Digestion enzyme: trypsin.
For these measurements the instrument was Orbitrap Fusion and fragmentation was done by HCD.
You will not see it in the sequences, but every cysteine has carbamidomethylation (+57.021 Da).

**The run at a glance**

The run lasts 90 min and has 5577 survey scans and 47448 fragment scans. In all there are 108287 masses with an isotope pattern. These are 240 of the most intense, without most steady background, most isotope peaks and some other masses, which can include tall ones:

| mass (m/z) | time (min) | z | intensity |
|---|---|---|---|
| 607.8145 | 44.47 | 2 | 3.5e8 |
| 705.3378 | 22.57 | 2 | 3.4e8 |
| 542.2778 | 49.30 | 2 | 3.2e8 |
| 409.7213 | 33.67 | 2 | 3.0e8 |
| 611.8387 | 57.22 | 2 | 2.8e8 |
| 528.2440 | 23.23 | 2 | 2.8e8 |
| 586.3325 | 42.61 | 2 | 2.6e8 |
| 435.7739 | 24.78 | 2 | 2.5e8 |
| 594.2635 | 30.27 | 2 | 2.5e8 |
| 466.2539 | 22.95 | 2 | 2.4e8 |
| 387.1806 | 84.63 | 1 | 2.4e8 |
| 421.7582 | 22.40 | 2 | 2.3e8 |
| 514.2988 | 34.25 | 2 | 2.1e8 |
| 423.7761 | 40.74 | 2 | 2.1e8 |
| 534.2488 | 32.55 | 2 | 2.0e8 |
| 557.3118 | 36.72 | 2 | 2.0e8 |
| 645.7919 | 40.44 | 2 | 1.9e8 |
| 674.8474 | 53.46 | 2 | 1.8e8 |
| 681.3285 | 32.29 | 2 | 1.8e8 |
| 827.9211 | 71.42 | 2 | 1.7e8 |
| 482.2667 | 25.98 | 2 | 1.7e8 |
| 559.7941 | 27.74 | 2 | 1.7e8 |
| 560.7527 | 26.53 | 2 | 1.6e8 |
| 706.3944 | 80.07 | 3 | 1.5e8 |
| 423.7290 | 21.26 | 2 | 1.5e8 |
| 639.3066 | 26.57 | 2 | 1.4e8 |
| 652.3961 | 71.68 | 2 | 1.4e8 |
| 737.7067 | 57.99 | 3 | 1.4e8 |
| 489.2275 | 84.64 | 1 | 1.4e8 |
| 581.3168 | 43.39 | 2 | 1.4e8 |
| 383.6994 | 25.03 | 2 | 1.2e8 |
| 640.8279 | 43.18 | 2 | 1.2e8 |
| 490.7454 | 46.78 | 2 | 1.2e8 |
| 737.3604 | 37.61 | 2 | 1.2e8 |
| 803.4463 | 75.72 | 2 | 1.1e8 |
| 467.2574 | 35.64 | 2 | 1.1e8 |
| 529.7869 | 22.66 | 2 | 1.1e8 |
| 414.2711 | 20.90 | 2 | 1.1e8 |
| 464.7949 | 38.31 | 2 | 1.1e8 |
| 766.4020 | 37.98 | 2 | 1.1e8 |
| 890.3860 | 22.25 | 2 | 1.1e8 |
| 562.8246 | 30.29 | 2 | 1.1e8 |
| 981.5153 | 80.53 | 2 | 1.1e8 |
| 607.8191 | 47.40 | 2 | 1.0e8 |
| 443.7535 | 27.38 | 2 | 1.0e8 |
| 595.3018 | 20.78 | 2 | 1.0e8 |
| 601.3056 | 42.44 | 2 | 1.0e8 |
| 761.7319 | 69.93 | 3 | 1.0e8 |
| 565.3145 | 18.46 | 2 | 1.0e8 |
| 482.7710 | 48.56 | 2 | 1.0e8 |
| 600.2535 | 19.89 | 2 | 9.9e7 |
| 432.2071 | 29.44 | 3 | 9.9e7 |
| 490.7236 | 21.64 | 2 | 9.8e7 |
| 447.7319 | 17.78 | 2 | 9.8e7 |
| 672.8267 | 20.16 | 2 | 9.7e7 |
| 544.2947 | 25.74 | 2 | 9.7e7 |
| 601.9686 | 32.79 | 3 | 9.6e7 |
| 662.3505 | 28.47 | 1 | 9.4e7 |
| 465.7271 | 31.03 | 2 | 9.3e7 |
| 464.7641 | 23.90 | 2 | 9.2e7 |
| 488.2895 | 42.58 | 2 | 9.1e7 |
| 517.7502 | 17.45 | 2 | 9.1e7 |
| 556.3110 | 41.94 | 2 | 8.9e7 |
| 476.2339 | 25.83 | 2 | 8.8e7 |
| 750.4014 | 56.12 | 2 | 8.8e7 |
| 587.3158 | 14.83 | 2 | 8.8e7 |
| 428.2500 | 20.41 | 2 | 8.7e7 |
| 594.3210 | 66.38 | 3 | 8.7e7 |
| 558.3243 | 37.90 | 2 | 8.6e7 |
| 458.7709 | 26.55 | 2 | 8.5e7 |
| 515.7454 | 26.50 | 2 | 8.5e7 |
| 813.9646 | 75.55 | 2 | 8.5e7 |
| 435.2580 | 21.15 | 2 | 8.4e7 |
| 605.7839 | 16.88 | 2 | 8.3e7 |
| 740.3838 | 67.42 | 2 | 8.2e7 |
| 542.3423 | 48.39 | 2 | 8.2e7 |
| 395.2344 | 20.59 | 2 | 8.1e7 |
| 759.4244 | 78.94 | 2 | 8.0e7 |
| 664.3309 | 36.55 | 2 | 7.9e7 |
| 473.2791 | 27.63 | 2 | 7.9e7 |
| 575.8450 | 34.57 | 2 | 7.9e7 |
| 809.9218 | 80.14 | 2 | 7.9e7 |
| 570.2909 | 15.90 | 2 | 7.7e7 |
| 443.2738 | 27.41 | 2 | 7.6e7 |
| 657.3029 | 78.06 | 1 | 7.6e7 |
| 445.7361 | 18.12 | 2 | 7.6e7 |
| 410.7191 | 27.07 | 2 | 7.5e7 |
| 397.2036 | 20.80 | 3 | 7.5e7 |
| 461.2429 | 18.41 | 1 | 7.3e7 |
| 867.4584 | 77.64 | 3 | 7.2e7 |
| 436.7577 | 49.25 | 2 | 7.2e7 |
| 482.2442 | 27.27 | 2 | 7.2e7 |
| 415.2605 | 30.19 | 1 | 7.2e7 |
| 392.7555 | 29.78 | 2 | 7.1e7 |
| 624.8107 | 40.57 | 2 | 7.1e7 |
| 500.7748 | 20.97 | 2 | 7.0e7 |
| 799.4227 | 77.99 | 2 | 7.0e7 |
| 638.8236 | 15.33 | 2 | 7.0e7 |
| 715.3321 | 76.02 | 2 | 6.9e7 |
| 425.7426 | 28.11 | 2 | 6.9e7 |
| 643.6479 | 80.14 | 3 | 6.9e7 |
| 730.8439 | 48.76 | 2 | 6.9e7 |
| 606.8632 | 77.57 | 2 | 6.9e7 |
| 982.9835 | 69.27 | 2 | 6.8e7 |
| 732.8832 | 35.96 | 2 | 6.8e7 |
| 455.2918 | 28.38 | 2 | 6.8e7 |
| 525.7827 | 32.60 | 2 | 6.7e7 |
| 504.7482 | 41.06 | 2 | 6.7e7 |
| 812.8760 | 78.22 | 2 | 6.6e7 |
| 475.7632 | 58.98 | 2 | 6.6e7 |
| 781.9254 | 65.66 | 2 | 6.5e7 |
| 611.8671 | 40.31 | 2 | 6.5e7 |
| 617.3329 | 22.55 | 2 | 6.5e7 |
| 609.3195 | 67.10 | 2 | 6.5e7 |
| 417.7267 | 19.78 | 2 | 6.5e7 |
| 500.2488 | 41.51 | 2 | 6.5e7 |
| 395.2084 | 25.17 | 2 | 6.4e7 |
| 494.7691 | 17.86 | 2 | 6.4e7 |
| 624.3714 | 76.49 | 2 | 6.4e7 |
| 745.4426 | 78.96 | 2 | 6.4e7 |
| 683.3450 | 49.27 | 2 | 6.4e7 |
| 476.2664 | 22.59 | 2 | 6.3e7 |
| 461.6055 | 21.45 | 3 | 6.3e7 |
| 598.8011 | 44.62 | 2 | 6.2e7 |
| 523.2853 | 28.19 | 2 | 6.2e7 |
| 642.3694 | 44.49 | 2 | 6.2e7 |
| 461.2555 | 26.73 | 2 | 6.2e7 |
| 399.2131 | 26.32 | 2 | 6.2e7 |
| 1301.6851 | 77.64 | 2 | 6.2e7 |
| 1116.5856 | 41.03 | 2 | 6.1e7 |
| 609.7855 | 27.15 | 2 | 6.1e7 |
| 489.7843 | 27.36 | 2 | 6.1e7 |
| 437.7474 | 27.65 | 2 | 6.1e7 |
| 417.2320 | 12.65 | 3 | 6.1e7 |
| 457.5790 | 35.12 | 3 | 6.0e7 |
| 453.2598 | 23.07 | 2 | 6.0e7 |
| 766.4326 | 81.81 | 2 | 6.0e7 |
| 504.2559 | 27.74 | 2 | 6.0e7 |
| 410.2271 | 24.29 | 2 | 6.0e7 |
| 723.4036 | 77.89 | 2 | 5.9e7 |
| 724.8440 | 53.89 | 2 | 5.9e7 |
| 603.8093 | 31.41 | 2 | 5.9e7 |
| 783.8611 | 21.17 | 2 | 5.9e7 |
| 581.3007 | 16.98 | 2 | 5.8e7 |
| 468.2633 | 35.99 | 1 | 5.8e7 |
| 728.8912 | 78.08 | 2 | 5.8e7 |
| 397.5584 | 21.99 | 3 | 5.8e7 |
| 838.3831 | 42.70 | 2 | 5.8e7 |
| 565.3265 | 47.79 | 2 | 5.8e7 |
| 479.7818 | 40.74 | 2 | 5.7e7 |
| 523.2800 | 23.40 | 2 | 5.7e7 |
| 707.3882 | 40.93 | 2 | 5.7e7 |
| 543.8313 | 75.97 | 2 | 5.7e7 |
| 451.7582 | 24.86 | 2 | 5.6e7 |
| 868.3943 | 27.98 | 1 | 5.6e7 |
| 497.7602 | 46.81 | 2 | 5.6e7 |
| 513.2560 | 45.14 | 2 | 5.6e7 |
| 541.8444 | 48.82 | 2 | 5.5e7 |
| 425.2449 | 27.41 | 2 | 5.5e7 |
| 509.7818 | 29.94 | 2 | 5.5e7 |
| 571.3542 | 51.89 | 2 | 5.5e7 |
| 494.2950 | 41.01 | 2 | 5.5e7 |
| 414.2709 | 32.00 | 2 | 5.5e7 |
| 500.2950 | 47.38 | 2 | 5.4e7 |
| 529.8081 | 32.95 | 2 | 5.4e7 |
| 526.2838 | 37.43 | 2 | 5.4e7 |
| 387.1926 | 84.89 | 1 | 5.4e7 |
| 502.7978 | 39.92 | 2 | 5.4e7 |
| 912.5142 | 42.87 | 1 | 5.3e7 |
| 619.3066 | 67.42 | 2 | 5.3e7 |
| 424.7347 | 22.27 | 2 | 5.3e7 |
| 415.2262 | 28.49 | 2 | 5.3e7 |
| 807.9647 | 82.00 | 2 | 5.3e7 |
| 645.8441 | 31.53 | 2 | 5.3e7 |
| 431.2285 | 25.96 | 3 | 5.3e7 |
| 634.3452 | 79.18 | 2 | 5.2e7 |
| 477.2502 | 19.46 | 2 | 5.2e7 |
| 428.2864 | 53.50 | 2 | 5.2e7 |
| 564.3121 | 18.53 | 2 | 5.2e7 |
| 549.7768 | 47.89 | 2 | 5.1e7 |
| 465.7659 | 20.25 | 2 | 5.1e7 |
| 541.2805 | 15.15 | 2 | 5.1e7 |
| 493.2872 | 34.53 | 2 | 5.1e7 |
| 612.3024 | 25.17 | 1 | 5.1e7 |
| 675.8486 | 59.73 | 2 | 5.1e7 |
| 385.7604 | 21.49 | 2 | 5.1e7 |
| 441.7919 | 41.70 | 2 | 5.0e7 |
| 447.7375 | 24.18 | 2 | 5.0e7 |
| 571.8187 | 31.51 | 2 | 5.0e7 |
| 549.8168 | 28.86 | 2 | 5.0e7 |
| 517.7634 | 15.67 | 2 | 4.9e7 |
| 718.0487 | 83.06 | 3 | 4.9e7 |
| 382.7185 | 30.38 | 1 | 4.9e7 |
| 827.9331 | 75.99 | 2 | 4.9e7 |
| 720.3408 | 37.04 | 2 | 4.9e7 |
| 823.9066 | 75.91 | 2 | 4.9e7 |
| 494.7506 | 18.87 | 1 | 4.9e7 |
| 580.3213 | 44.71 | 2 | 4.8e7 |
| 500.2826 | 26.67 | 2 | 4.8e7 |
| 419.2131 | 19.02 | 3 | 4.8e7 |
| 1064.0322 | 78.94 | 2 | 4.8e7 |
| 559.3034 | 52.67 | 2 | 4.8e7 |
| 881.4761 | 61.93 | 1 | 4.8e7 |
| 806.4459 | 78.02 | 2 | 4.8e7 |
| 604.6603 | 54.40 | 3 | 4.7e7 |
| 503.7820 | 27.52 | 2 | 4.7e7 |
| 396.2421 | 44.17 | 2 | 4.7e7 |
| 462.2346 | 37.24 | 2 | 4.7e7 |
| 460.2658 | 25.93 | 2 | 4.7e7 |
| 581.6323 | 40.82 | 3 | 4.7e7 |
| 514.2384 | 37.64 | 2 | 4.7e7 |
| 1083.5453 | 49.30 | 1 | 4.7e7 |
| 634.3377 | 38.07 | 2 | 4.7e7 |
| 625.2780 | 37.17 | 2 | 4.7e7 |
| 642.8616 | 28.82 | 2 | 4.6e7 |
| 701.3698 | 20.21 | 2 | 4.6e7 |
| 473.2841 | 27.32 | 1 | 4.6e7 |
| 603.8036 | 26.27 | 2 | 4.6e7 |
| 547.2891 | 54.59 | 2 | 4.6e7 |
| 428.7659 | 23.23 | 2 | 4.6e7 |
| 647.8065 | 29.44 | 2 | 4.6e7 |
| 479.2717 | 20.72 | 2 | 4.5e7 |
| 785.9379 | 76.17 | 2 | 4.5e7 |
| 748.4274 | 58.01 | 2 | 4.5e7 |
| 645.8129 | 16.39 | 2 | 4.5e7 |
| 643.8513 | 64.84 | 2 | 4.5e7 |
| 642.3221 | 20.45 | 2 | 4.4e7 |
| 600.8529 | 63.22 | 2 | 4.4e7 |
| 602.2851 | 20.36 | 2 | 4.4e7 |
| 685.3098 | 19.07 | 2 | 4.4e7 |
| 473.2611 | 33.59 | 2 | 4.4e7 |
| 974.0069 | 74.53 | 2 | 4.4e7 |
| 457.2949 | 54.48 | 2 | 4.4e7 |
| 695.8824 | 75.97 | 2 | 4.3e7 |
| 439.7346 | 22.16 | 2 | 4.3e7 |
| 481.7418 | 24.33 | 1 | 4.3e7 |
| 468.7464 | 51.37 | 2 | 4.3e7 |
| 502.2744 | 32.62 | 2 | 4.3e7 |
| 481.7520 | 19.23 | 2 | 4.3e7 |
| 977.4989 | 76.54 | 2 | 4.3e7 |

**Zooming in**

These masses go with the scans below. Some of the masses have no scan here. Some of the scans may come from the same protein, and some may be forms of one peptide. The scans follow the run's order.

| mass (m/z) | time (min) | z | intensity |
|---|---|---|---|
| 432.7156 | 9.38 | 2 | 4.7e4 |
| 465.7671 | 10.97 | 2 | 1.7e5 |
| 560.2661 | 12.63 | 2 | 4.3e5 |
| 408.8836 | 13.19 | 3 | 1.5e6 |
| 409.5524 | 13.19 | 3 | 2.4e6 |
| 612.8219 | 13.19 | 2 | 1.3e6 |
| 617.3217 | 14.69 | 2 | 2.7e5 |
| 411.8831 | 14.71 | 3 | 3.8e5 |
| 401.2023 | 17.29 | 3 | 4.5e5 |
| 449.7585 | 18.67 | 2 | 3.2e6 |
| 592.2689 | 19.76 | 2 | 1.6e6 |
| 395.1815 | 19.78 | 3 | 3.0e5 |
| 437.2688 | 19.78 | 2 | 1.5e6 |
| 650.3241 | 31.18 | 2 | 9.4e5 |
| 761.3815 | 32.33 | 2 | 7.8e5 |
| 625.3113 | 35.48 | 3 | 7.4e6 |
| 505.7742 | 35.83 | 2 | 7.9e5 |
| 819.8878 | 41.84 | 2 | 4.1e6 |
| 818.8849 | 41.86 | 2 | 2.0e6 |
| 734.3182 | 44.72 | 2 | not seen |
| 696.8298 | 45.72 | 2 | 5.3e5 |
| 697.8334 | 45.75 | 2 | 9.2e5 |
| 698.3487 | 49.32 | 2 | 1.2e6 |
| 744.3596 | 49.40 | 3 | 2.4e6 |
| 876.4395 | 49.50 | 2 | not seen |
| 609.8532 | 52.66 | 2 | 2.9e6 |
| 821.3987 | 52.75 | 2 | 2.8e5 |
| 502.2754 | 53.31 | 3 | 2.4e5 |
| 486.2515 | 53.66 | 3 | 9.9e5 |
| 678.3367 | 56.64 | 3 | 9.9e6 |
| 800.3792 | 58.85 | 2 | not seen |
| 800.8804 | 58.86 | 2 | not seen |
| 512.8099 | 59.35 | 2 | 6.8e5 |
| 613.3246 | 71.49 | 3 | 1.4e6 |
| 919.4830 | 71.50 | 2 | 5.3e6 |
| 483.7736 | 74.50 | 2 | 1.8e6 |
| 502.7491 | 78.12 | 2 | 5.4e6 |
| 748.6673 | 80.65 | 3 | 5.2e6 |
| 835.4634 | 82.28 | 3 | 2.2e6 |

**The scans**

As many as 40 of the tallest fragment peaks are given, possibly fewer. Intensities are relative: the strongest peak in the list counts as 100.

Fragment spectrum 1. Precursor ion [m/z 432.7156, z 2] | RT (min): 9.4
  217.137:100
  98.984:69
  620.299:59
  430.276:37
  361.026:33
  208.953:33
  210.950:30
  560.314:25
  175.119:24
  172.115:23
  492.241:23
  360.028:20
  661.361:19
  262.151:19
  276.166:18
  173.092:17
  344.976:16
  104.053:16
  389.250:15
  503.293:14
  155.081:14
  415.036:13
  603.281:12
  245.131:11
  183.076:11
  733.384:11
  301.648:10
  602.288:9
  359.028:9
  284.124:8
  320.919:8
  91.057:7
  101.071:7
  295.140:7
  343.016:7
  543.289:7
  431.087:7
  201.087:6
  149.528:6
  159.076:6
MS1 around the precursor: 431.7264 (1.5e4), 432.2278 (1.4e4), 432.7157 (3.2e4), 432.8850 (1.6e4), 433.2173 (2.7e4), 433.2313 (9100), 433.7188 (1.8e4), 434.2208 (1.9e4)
ID: MIQTESR (secure)
Marked peaks: 101.071 imm Q | 104.053 imm M | 175.119 y1+ | 217.137 a2+ | 245.131 b2+ | 262.151 y2+ | 301.648 y5-H2O++ | 492.241 y4+ | 602.288 y5-H2O+ | 603.281 b5+ | 620.299 y5+ | 733.384 y6+

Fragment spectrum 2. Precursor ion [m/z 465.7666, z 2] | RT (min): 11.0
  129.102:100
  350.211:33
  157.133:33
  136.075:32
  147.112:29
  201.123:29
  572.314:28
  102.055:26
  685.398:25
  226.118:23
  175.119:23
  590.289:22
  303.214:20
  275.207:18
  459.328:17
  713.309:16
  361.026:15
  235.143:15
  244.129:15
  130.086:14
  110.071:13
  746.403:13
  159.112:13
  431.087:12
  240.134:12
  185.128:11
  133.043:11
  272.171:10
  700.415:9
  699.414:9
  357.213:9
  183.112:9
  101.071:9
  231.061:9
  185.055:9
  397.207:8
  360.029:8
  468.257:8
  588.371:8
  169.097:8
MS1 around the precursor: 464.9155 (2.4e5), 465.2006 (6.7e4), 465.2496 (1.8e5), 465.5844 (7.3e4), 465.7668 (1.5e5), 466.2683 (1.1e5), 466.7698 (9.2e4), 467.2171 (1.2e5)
ID: ALNLEDKK (probable)
Marked peaks: 102.055 imm E | 129.102 y1-H2O+ | 130.086 y1-NH3+ | 147.112 y1+ | 157.133 a2+ | 185.128 b2+ | 275.207 y2+ | 746.403 y6+

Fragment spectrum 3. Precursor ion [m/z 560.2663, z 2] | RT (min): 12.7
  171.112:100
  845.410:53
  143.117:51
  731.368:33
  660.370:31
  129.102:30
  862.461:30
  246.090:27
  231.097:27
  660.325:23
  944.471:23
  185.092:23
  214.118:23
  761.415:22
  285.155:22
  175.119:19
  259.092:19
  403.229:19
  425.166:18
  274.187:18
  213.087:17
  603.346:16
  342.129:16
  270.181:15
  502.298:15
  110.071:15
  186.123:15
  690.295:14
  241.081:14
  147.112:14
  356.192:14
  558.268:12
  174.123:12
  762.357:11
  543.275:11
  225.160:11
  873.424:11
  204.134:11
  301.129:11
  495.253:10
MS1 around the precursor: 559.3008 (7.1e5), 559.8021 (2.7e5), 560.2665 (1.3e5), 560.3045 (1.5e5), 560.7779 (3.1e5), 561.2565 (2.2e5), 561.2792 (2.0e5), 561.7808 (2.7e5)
ID: MNIHEYQGK (favoured)
Marked peaks: 110.071 imm H | 129.102 y1-H2O+ | 147.112 y1+ | 186.123 y2-H2O+ | 204.134 y2+ | 246.090 b2+ | 495.253 y4+

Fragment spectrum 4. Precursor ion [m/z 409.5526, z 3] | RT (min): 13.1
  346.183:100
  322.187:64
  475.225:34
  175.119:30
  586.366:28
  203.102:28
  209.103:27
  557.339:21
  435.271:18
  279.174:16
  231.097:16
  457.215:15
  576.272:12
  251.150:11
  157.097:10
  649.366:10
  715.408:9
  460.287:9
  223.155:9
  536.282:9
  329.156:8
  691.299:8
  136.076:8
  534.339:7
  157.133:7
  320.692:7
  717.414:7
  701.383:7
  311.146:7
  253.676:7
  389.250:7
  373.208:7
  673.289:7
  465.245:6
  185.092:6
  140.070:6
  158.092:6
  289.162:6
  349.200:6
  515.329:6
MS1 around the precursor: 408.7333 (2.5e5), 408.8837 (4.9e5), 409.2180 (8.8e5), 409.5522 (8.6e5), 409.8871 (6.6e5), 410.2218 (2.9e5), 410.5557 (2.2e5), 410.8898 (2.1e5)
ID: IAHIVDTEGNR at M+2 (secure)
Marked peaks: 157.133 a2+ | 158.092 y1-NH3+ | 175.119 y1+ | 203.102 internal TE-CO | 209.103 internal AH | 223.155 internal HI-CO | 231.097 internal TE | 251.150 internal HI | 289.162 y2+ | 322.187 b3+ | 329.156 y3-NH3+ | 346.183 y3+ | 435.271 b4+ | 457.215 y4-H2O+ | 465.245 internal HIVD | 475.225 y4+ | 534.339 b5+ | 576.272 y5+ | 649.366 b6+ | 673.289 y6-H2O+ | 691.299 y6+

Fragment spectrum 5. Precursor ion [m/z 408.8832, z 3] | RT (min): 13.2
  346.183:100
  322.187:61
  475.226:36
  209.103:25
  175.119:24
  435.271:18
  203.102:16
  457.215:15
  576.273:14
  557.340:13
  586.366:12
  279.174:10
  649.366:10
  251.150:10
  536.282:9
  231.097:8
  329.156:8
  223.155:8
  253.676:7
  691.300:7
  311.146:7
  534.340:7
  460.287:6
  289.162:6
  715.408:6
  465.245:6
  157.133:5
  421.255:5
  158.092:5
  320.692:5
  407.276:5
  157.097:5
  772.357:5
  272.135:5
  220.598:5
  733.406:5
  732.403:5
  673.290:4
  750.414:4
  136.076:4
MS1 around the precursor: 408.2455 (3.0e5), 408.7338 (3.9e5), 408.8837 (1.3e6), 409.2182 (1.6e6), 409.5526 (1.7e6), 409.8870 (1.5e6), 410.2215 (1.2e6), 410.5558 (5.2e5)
ID: IAHIVDTEGNR (secure)
Marked peaks: 157.133 a2+ | 158.092 y1-NH3+ | 175.119 y1+ | 203.102 internal TE-CO | 209.103 internal AH | 223.155 internal HI-CO | 231.097 internal TE | 251.150 internal HI | 272.135 y2-NH3+ | 289.162 y2+ | 322.187 b3+ | 329.156 y3-NH3+ | 346.183 y3+ | 407.276 a4+ | 421.255 internal AHIV | 435.271 b4+ | 457.215 y4-H2O+ | 465.245 internal HIVD | 475.226 y4+ | 534.340 b5+ | 576.273 y5+ | 649.366 b6+ | 673.290 y6-H2O+ | 691.300 y6+ | 732.403 b7-H2O+ | 750.414 b7+ | 772.357 y7-H2O+

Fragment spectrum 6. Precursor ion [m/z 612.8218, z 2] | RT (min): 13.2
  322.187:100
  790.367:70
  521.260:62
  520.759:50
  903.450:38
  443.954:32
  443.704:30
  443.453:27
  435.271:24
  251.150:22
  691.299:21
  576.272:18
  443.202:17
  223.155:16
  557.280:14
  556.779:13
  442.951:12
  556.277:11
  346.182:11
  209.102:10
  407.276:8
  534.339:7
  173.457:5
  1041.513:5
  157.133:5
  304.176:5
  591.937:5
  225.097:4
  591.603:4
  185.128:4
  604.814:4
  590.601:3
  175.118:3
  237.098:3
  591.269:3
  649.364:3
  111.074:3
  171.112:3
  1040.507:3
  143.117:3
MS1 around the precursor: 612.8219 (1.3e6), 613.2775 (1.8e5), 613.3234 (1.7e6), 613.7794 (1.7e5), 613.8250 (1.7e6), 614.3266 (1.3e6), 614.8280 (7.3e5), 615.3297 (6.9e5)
Same neutral mass as scan 5, in a different charge state and at about the same time. The peaks in common include scan 5's b3+, b4+, b5+, b6+, y1+, y3+, y5+ and y6+.
ID: IAHIVDTEGNR (secure)
Marked peaks: 157.133 a2+ | 175.118 y1+ | 185.128 b2+ | 209.102 internal AH | 223.155 internal HI-CO | 251.150 internal HI | 304.176 b3-H2O+ | 322.187 b3+ | 346.182 y3+ | 407.276 a4+ | 435.271 b4+ | 520.759 y9++ | 521.260 y9++ iso1 | 534.339 b5+ | 556.277 y10++ | 556.779 y10++ iso1 | 557.280 y10++ iso2 | 576.272 y5+ | 649.364 b6+ | 691.299 y6+ | 790.367 y7+ | 903.450 y8+ | 1040.507 y9+

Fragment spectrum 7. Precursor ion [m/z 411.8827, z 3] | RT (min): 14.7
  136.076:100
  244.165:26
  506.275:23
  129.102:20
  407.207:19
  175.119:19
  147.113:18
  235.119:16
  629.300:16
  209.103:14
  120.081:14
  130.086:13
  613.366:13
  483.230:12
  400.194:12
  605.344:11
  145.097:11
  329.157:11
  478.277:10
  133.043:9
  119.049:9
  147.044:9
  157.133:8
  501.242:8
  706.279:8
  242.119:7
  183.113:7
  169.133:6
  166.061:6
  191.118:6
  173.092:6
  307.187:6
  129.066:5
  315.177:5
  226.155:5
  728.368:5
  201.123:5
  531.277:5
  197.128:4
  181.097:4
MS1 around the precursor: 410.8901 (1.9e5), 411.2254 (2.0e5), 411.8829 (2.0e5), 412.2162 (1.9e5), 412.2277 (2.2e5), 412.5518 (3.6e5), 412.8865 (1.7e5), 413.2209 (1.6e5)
ID: RGDATQVVTMR (secure)
Marked peaks: 175.119 y1+ | 242.119 b5-H2O++ | 329.157 b3+ | 400.194 b4+ | 407.207 y3+ | 483.230 b5-H2O+ | 501.242 b5+ | 506.275 y4+ | 605.344 y5+ | 629.300 b6+ | 728.368 b7+

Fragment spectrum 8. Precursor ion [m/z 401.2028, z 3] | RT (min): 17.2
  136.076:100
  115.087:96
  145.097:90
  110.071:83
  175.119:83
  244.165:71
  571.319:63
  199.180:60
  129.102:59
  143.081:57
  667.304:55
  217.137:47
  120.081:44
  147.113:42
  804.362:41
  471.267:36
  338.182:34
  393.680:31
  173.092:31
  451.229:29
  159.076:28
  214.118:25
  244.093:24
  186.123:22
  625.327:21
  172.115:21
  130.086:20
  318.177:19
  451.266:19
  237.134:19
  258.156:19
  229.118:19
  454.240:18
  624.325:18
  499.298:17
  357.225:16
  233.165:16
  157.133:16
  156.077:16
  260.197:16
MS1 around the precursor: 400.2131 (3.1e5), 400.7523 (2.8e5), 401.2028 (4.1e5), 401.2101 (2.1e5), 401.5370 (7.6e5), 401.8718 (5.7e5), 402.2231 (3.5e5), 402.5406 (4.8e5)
ID: AAAAIHTDFER (secure)
Marked peaks: 110.071 imm H | 115.087 a2+ | 120.081 imm F | 143.081 b2+ | 175.119 y1+ | 186.123 a3+ | 214.118 b3+ | 393.680 y6-H2O++ | 451.229 y3+ | 667.304 y5+ | 804.362 y6+

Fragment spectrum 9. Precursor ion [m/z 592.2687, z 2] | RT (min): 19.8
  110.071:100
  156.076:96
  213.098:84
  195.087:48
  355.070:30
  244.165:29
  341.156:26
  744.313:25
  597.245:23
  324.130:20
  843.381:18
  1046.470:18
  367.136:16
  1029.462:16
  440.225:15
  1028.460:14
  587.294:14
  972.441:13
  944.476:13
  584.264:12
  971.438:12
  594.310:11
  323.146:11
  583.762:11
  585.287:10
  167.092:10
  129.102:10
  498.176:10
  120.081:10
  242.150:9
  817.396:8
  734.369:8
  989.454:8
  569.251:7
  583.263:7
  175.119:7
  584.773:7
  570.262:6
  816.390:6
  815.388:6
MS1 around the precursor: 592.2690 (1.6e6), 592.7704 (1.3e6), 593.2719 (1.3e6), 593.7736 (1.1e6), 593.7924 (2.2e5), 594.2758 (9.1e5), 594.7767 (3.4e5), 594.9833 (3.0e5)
ID: HGGDMVFVQGH (secure)
Marked peaks: 110.071 imm H | 120.081 imm F | 156.076 y1+ | 167.092 a2+ | 195.087 b2+ | 213.098 y2+ | 323.146 y3-H2O+ | 324.130 y3-NH3+ | 341.156 y3+ | 367.136 b4+ | 440.225 y4+ | 498.176 b5+ | 569.251 a6+ | 570.262 y5-NH3+ | 583.263 precursor-H2O++ | 587.294 y5+ | 597.245 b6+ | 744.313 b7+ | 815.388 a8+ | 817.396 y7+ | 843.381 b8+ | 971.438 b9+ | 972.441 b9+ iso1 | 989.454 y9+ | 1028.460 b10+ | 1029.462 b10+ iso1 | 1046.470 y10+

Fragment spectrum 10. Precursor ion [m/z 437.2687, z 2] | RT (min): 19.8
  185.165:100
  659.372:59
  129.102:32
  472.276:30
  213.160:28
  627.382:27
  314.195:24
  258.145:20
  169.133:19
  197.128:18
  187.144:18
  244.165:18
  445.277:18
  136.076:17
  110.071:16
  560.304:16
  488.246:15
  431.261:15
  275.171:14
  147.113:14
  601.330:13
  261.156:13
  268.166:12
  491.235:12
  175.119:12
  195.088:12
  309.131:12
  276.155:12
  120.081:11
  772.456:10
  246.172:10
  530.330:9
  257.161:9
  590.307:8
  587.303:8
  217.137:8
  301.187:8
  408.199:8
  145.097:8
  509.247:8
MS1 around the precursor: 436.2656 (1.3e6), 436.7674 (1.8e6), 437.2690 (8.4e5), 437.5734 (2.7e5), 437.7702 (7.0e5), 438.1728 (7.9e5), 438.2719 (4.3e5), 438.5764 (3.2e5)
ID: VIVDGLQK at M+2 (secure)
Marked peaks: 129.102 y1-H2O+ | 147.113 y1+ | 185.165 a2+ | 213.160 b2+ | 257.161 y2-H2O+ | 258.145 y2-NH3+ | 275.171 y2+ | 445.277 y4+ | 560.304 y5+ | 659.372 y6+ | 772.456 y7+

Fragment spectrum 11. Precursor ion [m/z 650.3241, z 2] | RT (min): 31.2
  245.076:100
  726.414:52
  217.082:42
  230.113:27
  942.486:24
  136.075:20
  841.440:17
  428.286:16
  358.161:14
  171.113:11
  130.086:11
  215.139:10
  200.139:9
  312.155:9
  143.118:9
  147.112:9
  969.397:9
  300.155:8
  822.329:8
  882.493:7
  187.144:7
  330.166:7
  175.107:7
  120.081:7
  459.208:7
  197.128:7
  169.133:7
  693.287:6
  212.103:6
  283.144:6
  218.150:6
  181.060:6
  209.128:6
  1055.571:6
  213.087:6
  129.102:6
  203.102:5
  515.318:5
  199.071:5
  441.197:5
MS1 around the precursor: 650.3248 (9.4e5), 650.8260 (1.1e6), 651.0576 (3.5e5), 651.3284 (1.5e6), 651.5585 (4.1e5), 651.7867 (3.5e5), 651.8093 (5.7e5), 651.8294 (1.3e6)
ID: DELTDPNSPLAK (secure)
Marked peaks: 129.102 y1-H2O+ | 130.086 y1-NH3+ | 147.112 y1+ | 187.144 internal LT-CO | 197.128 internal LT-H2O | 200.139 y2-H2O+ | 212.103 internal PN | 213.087 internal DP | 215.139 internal LT | 217.082 a2+ | 218.150 y2+ | 245.076 b2+ | 330.166 a3+ | 358.161 b3+ | 428.286 y4+ | 441.197 b4-H2O+ | 459.208 b4+ | 515.318 y5+ | 726.414 y7+ | 841.440 y8+ | 942.486 y9+ | 1055.571 y10+

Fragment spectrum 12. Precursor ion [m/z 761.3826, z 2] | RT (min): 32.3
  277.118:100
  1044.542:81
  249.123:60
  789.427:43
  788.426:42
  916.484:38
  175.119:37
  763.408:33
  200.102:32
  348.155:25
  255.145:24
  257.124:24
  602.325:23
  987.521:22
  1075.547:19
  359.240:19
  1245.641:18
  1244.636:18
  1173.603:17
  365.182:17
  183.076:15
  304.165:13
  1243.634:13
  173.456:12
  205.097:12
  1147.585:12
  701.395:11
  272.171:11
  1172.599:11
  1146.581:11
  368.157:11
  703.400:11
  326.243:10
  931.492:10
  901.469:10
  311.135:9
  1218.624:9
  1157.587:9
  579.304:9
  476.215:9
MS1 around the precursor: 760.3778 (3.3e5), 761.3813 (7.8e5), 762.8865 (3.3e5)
ID: FEAQGAQSVNEALR at M+2 (secure)
Marked peaks: 175.119 y1+ | 200.102 internal AQ | 249.123 a2+ | 257.124 internal AQG | 277.118 b2+ | 348.155 b3+ | 359.240 y3+ | 476.215 b4+ | 602.325 y5+ | 701.395 y6+ | 788.426 y7+ | 789.427 y7+ iso1 | 916.484 y8+ | 987.521 y9+ | 1044.542 y10+ | 1172.599 y11+ | 1173.603 y11+ iso1 | 1243.634 y12+ | 1244.636 y12+ iso1 | 1245.641 y12+ iso2

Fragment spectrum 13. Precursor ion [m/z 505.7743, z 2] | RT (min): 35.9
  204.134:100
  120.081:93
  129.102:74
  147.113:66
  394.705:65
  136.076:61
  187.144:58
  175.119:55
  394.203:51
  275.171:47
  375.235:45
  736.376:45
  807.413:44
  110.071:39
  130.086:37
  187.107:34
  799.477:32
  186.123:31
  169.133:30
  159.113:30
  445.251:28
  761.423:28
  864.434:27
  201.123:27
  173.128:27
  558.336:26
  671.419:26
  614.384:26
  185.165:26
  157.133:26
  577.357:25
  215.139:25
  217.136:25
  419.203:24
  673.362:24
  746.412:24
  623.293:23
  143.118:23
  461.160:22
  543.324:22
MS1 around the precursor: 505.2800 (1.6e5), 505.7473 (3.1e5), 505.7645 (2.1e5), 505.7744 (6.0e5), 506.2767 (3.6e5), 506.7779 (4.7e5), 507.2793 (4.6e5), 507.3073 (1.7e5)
ID: RFDFGLAGK (secure)
Marked peaks: 120.081 imm F | 129.102 y1-H2O+ | 130.086 y1-NH3+ | 147.113 y1+ | 186.123 y2-H2O+ | 187.107 y2-NH3+ | 204.134 y2+ | 275.171 y3+ | 419.203 b3+ | 623.293 b5+ | 736.376 b6+ | 807.413 b7+ | 864.434 b8+

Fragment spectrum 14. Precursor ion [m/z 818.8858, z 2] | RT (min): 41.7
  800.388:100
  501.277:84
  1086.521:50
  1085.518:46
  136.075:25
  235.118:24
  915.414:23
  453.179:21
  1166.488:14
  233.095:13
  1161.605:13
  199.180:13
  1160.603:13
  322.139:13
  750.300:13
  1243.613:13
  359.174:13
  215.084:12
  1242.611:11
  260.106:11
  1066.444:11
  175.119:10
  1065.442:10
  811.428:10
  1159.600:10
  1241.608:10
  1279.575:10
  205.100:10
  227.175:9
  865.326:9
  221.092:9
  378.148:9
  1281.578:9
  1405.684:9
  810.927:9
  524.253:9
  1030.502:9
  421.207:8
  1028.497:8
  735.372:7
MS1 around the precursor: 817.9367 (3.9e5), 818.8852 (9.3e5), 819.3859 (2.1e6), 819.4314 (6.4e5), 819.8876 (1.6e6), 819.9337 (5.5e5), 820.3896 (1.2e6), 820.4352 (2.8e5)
ID: MTYGVGLDPSDPTQR (secure)
Marked peaks: 136.075 imm Y | 175.119 y1+ | 205.100 a2+ | 215.084 b2-H2O+ | 221.092 internal YG | 233.095 b2+ | 322.139 internal TYG | 378.148 b3-H2O+ | 421.207 internal TYGV | 453.179 b4+ | 501.277 y4+ | 800.388 y7+ | 915.414 y8+ | 1028.497 y9+ | 1085.518 y10+ | 1086.521 y10+ iso1 | 1241.608 y12+ | 1242.611 y12+ iso1 | 1243.613 y12+ iso2

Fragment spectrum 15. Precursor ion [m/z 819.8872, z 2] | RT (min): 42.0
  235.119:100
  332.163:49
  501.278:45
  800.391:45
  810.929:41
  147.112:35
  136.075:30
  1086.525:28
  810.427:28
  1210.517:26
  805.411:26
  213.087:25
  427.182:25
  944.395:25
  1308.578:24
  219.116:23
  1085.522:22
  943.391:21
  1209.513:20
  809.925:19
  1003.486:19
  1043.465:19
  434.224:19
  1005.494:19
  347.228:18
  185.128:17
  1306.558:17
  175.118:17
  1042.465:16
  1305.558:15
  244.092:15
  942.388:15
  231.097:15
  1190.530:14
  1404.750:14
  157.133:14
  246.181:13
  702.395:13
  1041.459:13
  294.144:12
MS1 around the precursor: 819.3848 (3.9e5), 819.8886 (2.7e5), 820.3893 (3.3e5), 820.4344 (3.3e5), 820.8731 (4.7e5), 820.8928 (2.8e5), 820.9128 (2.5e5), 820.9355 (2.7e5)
ID: MTYGVGLDPSDPTQR at M+2 (favoured)
Marked peaks: 136.075 imm Y | 175.118 y1+ | 501.278 y4+ | 800.391 y7+ | 1085.522 y10+ | 1086.525 y10+ iso1

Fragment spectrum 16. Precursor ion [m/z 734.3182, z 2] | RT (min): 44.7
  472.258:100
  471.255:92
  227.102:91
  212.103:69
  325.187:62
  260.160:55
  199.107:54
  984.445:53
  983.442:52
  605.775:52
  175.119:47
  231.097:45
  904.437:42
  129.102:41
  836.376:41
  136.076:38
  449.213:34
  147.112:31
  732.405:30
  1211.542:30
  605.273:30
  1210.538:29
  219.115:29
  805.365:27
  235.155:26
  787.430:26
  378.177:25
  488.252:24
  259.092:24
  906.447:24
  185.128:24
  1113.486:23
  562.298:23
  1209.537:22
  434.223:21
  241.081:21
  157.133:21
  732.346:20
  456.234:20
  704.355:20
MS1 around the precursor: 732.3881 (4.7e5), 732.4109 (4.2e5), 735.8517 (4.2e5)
ID: EEPEFSWEATDK (probable)
Marked peaks: 129.102 y1-H2O+ | 147.112 y1+ | 231.097 a2+ | 241.081 b2-H2O+ | 259.092 b2+ | 434.223 y4+ | 605.273 y10++ | 836.376 y7+ | 983.442 y8+ | 984.445 y8+ iso1 | 1209.537 y10+ | 1210.538 y10+ iso1 | 1211.542 y10+ iso2

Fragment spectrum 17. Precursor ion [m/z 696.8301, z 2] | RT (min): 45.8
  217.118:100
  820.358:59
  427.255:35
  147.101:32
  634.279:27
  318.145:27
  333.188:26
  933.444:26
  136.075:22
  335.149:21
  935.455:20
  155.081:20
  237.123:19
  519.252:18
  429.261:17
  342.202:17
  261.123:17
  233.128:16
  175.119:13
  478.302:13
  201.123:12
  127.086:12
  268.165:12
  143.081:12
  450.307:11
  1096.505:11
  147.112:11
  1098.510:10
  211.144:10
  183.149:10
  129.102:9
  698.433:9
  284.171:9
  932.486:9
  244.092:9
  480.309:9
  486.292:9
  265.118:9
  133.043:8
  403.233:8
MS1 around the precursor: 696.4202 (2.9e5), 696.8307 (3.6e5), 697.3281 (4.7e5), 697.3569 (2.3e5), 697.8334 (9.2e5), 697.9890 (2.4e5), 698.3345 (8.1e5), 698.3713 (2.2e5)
ID: AAGPYLWDADGTR (secure)
Marked peaks: 136.075 imm Y | 143.081 b2+ | 175.119 y1+ | 244.092 internal ADG | 318.145 internal GPY | 333.188 y3+ | 519.252 y5+ | 634.279 y6+ | 820.358 y7+ | 933.444 y8+ | 1096.505 y9+

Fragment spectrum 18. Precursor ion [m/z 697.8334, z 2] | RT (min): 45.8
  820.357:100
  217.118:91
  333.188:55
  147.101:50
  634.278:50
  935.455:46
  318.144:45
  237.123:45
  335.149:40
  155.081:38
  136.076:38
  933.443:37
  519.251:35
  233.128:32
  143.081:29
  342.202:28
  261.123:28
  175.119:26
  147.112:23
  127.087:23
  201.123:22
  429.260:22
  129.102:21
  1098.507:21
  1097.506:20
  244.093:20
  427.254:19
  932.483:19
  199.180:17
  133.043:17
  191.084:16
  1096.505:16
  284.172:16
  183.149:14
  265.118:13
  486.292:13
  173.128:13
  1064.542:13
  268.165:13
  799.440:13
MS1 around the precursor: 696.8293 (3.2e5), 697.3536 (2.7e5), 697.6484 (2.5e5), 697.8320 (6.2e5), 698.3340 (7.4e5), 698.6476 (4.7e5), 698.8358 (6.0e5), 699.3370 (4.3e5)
ID: AAGPYLWDADGTR at M+2 (secure)
Marked peaks: 136.076 imm Y | 143.081 b2+ | 175.119 y1+ | 244.093 internal ADG | 318.144 internal GPY | 333.188 y3+ | 519.251 y5+ | 634.278 y6+ | 820.357 y7+ | 933.443 y8+ | 1096.505 y9+ | 1097.506 y9+ iso1 | 1098.507 y9+ iso2

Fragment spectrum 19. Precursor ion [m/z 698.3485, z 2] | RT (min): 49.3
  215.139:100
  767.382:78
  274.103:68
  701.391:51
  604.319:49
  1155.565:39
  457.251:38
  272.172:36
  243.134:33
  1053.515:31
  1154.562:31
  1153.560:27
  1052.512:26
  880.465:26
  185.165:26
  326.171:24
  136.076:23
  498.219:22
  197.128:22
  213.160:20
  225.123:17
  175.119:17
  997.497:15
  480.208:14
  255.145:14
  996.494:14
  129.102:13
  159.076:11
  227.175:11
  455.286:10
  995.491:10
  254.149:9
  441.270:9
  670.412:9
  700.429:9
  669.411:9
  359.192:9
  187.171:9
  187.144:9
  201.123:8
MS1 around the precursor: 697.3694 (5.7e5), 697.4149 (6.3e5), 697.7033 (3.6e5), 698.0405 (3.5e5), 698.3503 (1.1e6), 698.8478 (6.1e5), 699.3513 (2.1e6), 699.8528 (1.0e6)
ID: ELTGDIYFGQPR (secure)
Marked peaks: 136.076 imm Y | 159.076 internal TG | 175.119 y1+ | 215.139 a2+ | 225.123 b2-H2O+ | 243.134 b2+ | 255.145 y2-NH3+ | 272.172 y2+ | 274.103 internal TGD | 326.171 b3-H2O+ | 457.251 y4+ | 498.219 b5-H2O+ | 604.319 y5+ | 767.382 y6+ | 880.465 y7+ | 995.491 y8+ | 1052.512 y9+ | 1053.515 y9+ iso1 | 1153.560 y10+ | 1154.562 y10+ iso1 | 1155.565 y10+ iso2

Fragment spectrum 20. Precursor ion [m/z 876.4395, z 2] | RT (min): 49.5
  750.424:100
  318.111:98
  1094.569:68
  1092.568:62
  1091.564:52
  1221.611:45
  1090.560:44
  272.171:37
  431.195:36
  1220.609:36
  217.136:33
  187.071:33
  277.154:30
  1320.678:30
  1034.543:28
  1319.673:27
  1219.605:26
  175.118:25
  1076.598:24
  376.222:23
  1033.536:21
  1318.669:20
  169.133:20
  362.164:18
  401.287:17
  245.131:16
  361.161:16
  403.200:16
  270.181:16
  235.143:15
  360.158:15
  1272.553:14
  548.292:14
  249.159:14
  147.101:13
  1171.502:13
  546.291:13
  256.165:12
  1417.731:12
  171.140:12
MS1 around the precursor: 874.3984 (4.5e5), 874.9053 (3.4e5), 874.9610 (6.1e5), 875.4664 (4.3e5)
ID: GEMIVEGPADPHDILR at M+3 (secure)
Marked peaks: 175.118 y1+ | 187.071 b2+ | 318.111 b3+ | 401.287 y3+ | 403.200 a4+ | 431.195 b4+ | 750.424 y6+ | 1033.536 y9+ | 1034.543 y9+ iso1 | 1090.560 y10+ | 1091.564 y10+ iso1 | 1092.568 y10+ iso2 | 1219.605 y11+ | 1220.609 y11+ iso1 | 1221.611 y11+ iso2 | 1318.669 y12+ | 1319.673 y12+ iso1 | 1320.678 y12+ iso2

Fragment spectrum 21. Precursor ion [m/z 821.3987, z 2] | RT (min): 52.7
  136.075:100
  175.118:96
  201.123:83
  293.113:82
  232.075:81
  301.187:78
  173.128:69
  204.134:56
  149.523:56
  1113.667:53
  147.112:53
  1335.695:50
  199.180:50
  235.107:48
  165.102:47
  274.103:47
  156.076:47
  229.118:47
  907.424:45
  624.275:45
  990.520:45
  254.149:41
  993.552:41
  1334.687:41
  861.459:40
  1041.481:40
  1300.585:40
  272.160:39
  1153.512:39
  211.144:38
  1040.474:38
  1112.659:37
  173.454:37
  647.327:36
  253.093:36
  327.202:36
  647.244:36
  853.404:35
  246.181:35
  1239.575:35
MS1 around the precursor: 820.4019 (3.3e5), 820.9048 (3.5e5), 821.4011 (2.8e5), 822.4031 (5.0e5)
ID: FCSSGLQTIAMAAQR at M+1 (uncertain)
Marked peaks: 175.118 y1+ | 647.327 y6+ | 861.459 y8+

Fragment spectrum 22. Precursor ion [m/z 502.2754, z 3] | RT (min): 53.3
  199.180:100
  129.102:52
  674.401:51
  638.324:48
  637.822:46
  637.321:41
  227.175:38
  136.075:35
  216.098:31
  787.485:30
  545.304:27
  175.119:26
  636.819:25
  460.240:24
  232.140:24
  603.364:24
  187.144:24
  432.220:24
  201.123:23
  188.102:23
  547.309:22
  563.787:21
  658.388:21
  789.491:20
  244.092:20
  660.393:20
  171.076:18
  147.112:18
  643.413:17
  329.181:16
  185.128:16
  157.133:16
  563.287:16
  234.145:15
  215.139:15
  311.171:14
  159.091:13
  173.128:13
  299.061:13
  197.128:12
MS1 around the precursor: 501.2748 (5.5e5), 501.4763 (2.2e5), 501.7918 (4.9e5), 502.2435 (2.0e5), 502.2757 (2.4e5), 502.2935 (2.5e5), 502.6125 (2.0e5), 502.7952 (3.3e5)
ID: DMLRPAVFIPESK at M+2 (uncertain)
Marked peaks: 129.102 y1-H2O+ | 147.112 y1+ | 234.145 y2+ | 460.240 y4+

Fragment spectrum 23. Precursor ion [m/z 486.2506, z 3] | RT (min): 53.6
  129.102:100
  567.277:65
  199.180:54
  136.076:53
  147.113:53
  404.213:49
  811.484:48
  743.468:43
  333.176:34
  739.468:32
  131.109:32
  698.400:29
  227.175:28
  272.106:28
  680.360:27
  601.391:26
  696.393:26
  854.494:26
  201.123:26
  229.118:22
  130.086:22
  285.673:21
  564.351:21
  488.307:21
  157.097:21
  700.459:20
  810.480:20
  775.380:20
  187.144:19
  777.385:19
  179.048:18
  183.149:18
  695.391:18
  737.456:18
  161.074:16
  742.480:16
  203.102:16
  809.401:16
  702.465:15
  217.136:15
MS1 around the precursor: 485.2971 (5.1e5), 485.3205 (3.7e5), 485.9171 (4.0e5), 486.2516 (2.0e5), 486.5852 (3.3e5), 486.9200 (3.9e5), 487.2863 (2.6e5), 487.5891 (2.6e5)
ID: KISWMEIYAGEK at M+2 (secure)
Marked peaks: 129.102 y1-H2O+ | 130.086 y1-NH3+ | 136.076 imm Y | 147.113 y1+ | 333.176 y3+ | 404.213 y4+ | 567.277 y5+ | 680.360 y6+ | 775.380 b6+ | 809.401 y7+

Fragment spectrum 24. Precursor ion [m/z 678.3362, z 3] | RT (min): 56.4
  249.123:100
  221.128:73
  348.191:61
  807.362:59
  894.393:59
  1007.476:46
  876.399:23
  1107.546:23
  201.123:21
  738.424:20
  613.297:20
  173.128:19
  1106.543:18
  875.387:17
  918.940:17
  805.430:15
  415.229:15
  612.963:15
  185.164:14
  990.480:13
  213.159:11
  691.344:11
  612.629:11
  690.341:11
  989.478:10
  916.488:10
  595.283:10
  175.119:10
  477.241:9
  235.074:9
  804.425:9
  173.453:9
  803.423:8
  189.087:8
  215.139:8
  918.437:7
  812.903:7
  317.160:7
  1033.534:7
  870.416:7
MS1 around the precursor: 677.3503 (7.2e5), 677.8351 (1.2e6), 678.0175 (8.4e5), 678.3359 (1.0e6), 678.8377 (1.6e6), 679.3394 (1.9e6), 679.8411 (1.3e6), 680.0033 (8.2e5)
ID: DPSATRYTTISFDEAISR at M+3 (uncertain)
Marked peaks: 175.119 y1+ | 690.341 y6+ | 691.344 y6+ iso1 | 875.387 b8-NH3+ | 876.399 b16-NH3++ | 1106.543 b10+ | 1107.546 b10+ iso1

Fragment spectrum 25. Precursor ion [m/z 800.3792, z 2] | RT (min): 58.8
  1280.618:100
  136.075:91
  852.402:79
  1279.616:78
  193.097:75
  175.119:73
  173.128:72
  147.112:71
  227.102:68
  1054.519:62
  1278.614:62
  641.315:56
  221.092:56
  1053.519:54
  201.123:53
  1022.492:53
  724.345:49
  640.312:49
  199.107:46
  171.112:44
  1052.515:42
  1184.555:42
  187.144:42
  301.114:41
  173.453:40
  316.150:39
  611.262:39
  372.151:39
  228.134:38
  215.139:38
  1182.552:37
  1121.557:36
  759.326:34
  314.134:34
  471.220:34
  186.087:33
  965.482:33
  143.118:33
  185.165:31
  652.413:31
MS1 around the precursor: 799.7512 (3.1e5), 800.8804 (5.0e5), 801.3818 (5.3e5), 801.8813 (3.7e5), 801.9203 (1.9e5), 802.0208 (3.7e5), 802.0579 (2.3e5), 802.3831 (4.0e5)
ID: GYTPESIQLFCER (secure)
Marked peaks: 136.075 imm Y | 175.119 y1+ | 193.097 a2+ | 221.092 b2+ | 314.134 internal PES | 611.262 y4+ | 724.345 y5+ | 852.402 y6+ | 965.482 y7+ | 1052.515 y8+ | 1053.519 y8+ iso1 | 1054.519 y8+ iso2 | 1278.614 y10+ | 1279.616 y10+ iso1 | 1280.618 y10+ iso2

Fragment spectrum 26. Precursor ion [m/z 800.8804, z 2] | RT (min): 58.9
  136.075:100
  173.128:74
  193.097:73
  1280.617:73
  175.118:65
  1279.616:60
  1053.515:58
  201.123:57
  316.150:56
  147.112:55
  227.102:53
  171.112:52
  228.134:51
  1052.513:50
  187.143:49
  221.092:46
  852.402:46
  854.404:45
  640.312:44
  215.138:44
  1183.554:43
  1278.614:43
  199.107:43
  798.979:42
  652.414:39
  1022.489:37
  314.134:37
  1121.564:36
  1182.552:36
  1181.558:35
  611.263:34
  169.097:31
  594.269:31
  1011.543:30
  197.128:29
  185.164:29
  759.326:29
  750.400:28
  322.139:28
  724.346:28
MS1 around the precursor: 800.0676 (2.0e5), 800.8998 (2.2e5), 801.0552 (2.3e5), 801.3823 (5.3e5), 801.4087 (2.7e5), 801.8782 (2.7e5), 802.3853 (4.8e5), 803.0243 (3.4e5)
ID: GYTPESIQLFCER at M+1 (secure)
Marked peaks: 136.075 imm Y | 175.118 y1+ | 193.097 a2+ | 221.092 b2+ | 314.134 internal PES | 322.139 b3+ | 611.263 y4+ | 724.346 y5+ | 852.402 y6+ | 1052.513 y8+ | 1053.515 y8+ iso1 | 1181.558 y9+ | 1182.552 y9+ iso1 | 1183.554 y9+ iso2 | 1278.614 y10+ | 1279.616 y10+ iso1 | 1280.617 y10+ iso2

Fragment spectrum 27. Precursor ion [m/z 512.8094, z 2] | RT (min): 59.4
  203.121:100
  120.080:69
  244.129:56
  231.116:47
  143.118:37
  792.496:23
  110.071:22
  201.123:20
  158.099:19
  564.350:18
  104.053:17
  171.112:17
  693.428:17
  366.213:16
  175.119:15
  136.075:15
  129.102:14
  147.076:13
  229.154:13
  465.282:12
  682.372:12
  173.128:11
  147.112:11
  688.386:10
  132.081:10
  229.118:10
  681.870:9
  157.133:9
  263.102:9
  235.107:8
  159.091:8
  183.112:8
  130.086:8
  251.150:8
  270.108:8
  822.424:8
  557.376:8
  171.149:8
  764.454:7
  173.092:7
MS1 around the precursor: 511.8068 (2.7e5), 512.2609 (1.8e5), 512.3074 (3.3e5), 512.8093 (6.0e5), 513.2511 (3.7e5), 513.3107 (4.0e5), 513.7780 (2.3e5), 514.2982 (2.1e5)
ID: TRLLDYLK at M+3 (uncertain)
Marked peaks: 129.102 y1-H2O+ | 130.086 y1-NH3+ | 136.075 imm Y | 147.112 y1+ | 764.454 y6+

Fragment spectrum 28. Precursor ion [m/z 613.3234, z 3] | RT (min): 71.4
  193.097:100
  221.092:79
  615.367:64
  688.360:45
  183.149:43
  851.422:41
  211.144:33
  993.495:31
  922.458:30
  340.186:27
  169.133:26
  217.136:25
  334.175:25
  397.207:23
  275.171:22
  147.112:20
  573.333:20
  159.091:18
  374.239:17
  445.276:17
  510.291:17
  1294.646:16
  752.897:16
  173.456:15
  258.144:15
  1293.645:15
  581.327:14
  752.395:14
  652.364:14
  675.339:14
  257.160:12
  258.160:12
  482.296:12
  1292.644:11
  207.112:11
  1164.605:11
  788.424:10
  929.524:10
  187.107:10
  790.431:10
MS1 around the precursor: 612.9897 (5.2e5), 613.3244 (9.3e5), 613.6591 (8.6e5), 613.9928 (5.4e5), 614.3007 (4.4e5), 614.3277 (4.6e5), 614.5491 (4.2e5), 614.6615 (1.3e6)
ID: GYLPIEGIAAYDQAVQK at M+2 (secure)
Marked peaks: 147.112 y1+ | 183.149 internal LP-CO | 193.097 a2+ | 211.144 internal LP | 221.092 b2+ | 257.160 y2-H2O+ | 258.144 y2-NH3+ | 275.171 y2+ | 334.175 b3+ | 340.186 internal PIE | 374.239 y3+ | 397.207 internal PIEG | 445.276 y4+ | 510.291 internal PIEGI | 573.333 y5+ | 581.327 internal PIEGIA | 688.360 y6+ | 851.422 y7+ | 922.458 y8+ | 993.495 y9+ | 1292.644 y12+ | 1293.645 y12+ iso1 | 1294.646 y12+ iso2

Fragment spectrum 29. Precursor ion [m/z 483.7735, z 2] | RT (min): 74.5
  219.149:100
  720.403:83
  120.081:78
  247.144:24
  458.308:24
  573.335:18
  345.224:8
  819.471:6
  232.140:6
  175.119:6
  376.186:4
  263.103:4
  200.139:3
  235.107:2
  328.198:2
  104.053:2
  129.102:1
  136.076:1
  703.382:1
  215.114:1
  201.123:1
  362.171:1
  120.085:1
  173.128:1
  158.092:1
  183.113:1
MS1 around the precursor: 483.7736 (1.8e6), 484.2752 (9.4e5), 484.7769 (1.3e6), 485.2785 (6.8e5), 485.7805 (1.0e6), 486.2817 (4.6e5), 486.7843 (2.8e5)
ID: FVFDLLGR (secure)
Marked peaks: 120.081 imm F | 158.092 y1-NH3+ | 175.119 y1+ | 215.114 y2-NH3+ | 219.149 a2+ | 232.140 y2+ | 235.107 internal FD-CO | 247.144 b2+ | 263.103 internal FD | 328.198 y3-NH3+ | 345.224 y3+ | 362.171 internal VFD | 376.186 internal FDL | 458.308 y4+ | 573.335 y5+ | 703.382 y6-NH3+ | 720.403 y6+ | 819.471 y7+

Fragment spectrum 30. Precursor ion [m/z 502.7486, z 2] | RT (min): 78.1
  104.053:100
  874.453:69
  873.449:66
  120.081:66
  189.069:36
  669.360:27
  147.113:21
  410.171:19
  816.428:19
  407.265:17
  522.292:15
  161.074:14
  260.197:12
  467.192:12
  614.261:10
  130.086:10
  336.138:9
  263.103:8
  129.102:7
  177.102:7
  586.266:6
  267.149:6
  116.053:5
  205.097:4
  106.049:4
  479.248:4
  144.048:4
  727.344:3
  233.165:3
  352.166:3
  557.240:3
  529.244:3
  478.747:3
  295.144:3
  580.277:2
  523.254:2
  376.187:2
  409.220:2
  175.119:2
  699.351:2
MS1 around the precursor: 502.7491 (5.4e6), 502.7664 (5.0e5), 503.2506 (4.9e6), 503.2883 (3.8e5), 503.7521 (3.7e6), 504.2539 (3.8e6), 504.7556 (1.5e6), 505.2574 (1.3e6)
ID: MGFFDFIK (secure)
Marked peaks: 104.053 imm M | 120.081 imm F | 129.102 y1-H2O+ | 130.086 y1-NH3+ | 147.113 y1+ | 161.074 a2+ | 177.102 internal GF-CO | 189.069 b2+ | 205.097 internal GF | 260.197 y2+ | 263.103 internal FD | 267.149 internal FF-CO | 295.144 internal FF | 336.138 b3+ | 352.166 internal GFF | 376.187 internal DFI | 407.265 y3+ | 410.171 internal FFD | 467.192 internal GFFD | 522.292 y4+ | 523.254 internal FDFI | 557.240 internal FFDF | 669.360 y5+ | 816.428 y6+ | 873.449 y7+ | 874.453 y7+ iso1

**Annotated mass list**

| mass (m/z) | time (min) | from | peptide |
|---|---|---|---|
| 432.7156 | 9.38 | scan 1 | MIQTESR |
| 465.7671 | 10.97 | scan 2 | ALNLEDKK |
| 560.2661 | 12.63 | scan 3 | MNIHEYQGK (uncertain) |
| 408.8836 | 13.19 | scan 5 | IAHIVDTEGNR |
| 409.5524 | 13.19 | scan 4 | IAHIVDTEGNR at M+2 |
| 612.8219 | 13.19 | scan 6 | IAHIVDTEGNR |
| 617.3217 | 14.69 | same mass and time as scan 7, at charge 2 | RGDATQVVTMR |
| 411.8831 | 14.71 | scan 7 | RGDATQVVTMR |
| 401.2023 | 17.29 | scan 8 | AAAAIHTDFER |
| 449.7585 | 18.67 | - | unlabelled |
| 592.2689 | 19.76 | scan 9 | HGGDMVFVQGH |
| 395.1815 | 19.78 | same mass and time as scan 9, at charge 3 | HGGDMVFVQGH |
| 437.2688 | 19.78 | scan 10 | VIVDGLQK at M+2 |
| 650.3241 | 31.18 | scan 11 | DELTDPNSPLAK |
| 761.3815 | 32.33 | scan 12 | FEAQGAQSVNEALR at M+2 |
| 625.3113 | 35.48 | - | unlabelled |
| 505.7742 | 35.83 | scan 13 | RFDFGLAGK |
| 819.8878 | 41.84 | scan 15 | MTYGVGLDPSDPTQR at M+2 (uncertain) |
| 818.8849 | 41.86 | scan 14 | MTYGVGLDPSDPTQR |
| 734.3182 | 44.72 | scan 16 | EEPEFSWEATDK |
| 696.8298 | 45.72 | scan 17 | AAGPYLWDADGTR |
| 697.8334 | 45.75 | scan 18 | AAGPYLWDADGTR at M+2 |
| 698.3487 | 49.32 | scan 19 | ELTGDIYFGQPR |
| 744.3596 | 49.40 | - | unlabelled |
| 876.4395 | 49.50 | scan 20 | GEMIVEGPADPHDILR at M+3 |
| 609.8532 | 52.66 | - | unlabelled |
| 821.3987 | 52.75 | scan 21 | FCSSGLQTIAMAAQR at M+1 (uncertain) |
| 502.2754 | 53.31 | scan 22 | DMLRPAVFIPESK at M+2 (uncertain) |
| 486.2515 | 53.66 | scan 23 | KISWMEIYAGEK at M+2 |
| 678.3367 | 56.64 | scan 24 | DPSATRYTTISFDEAISR at M+3 (only a guess) |
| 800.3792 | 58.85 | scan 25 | GYTPESIQLFCER |
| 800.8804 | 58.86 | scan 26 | GYTPESIQLFCER at M+1 |
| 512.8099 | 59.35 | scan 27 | TRLLDYLK at M+3 (only a guess) |
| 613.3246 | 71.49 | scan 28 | GYLPIEGIAAYDQAVQK at M+2 |
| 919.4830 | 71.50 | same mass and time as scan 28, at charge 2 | GYLPIEGIAAYDQAVQK at M+2 |
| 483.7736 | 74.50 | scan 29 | FVFDLLGR |
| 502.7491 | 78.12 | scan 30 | MGFFDFIK |
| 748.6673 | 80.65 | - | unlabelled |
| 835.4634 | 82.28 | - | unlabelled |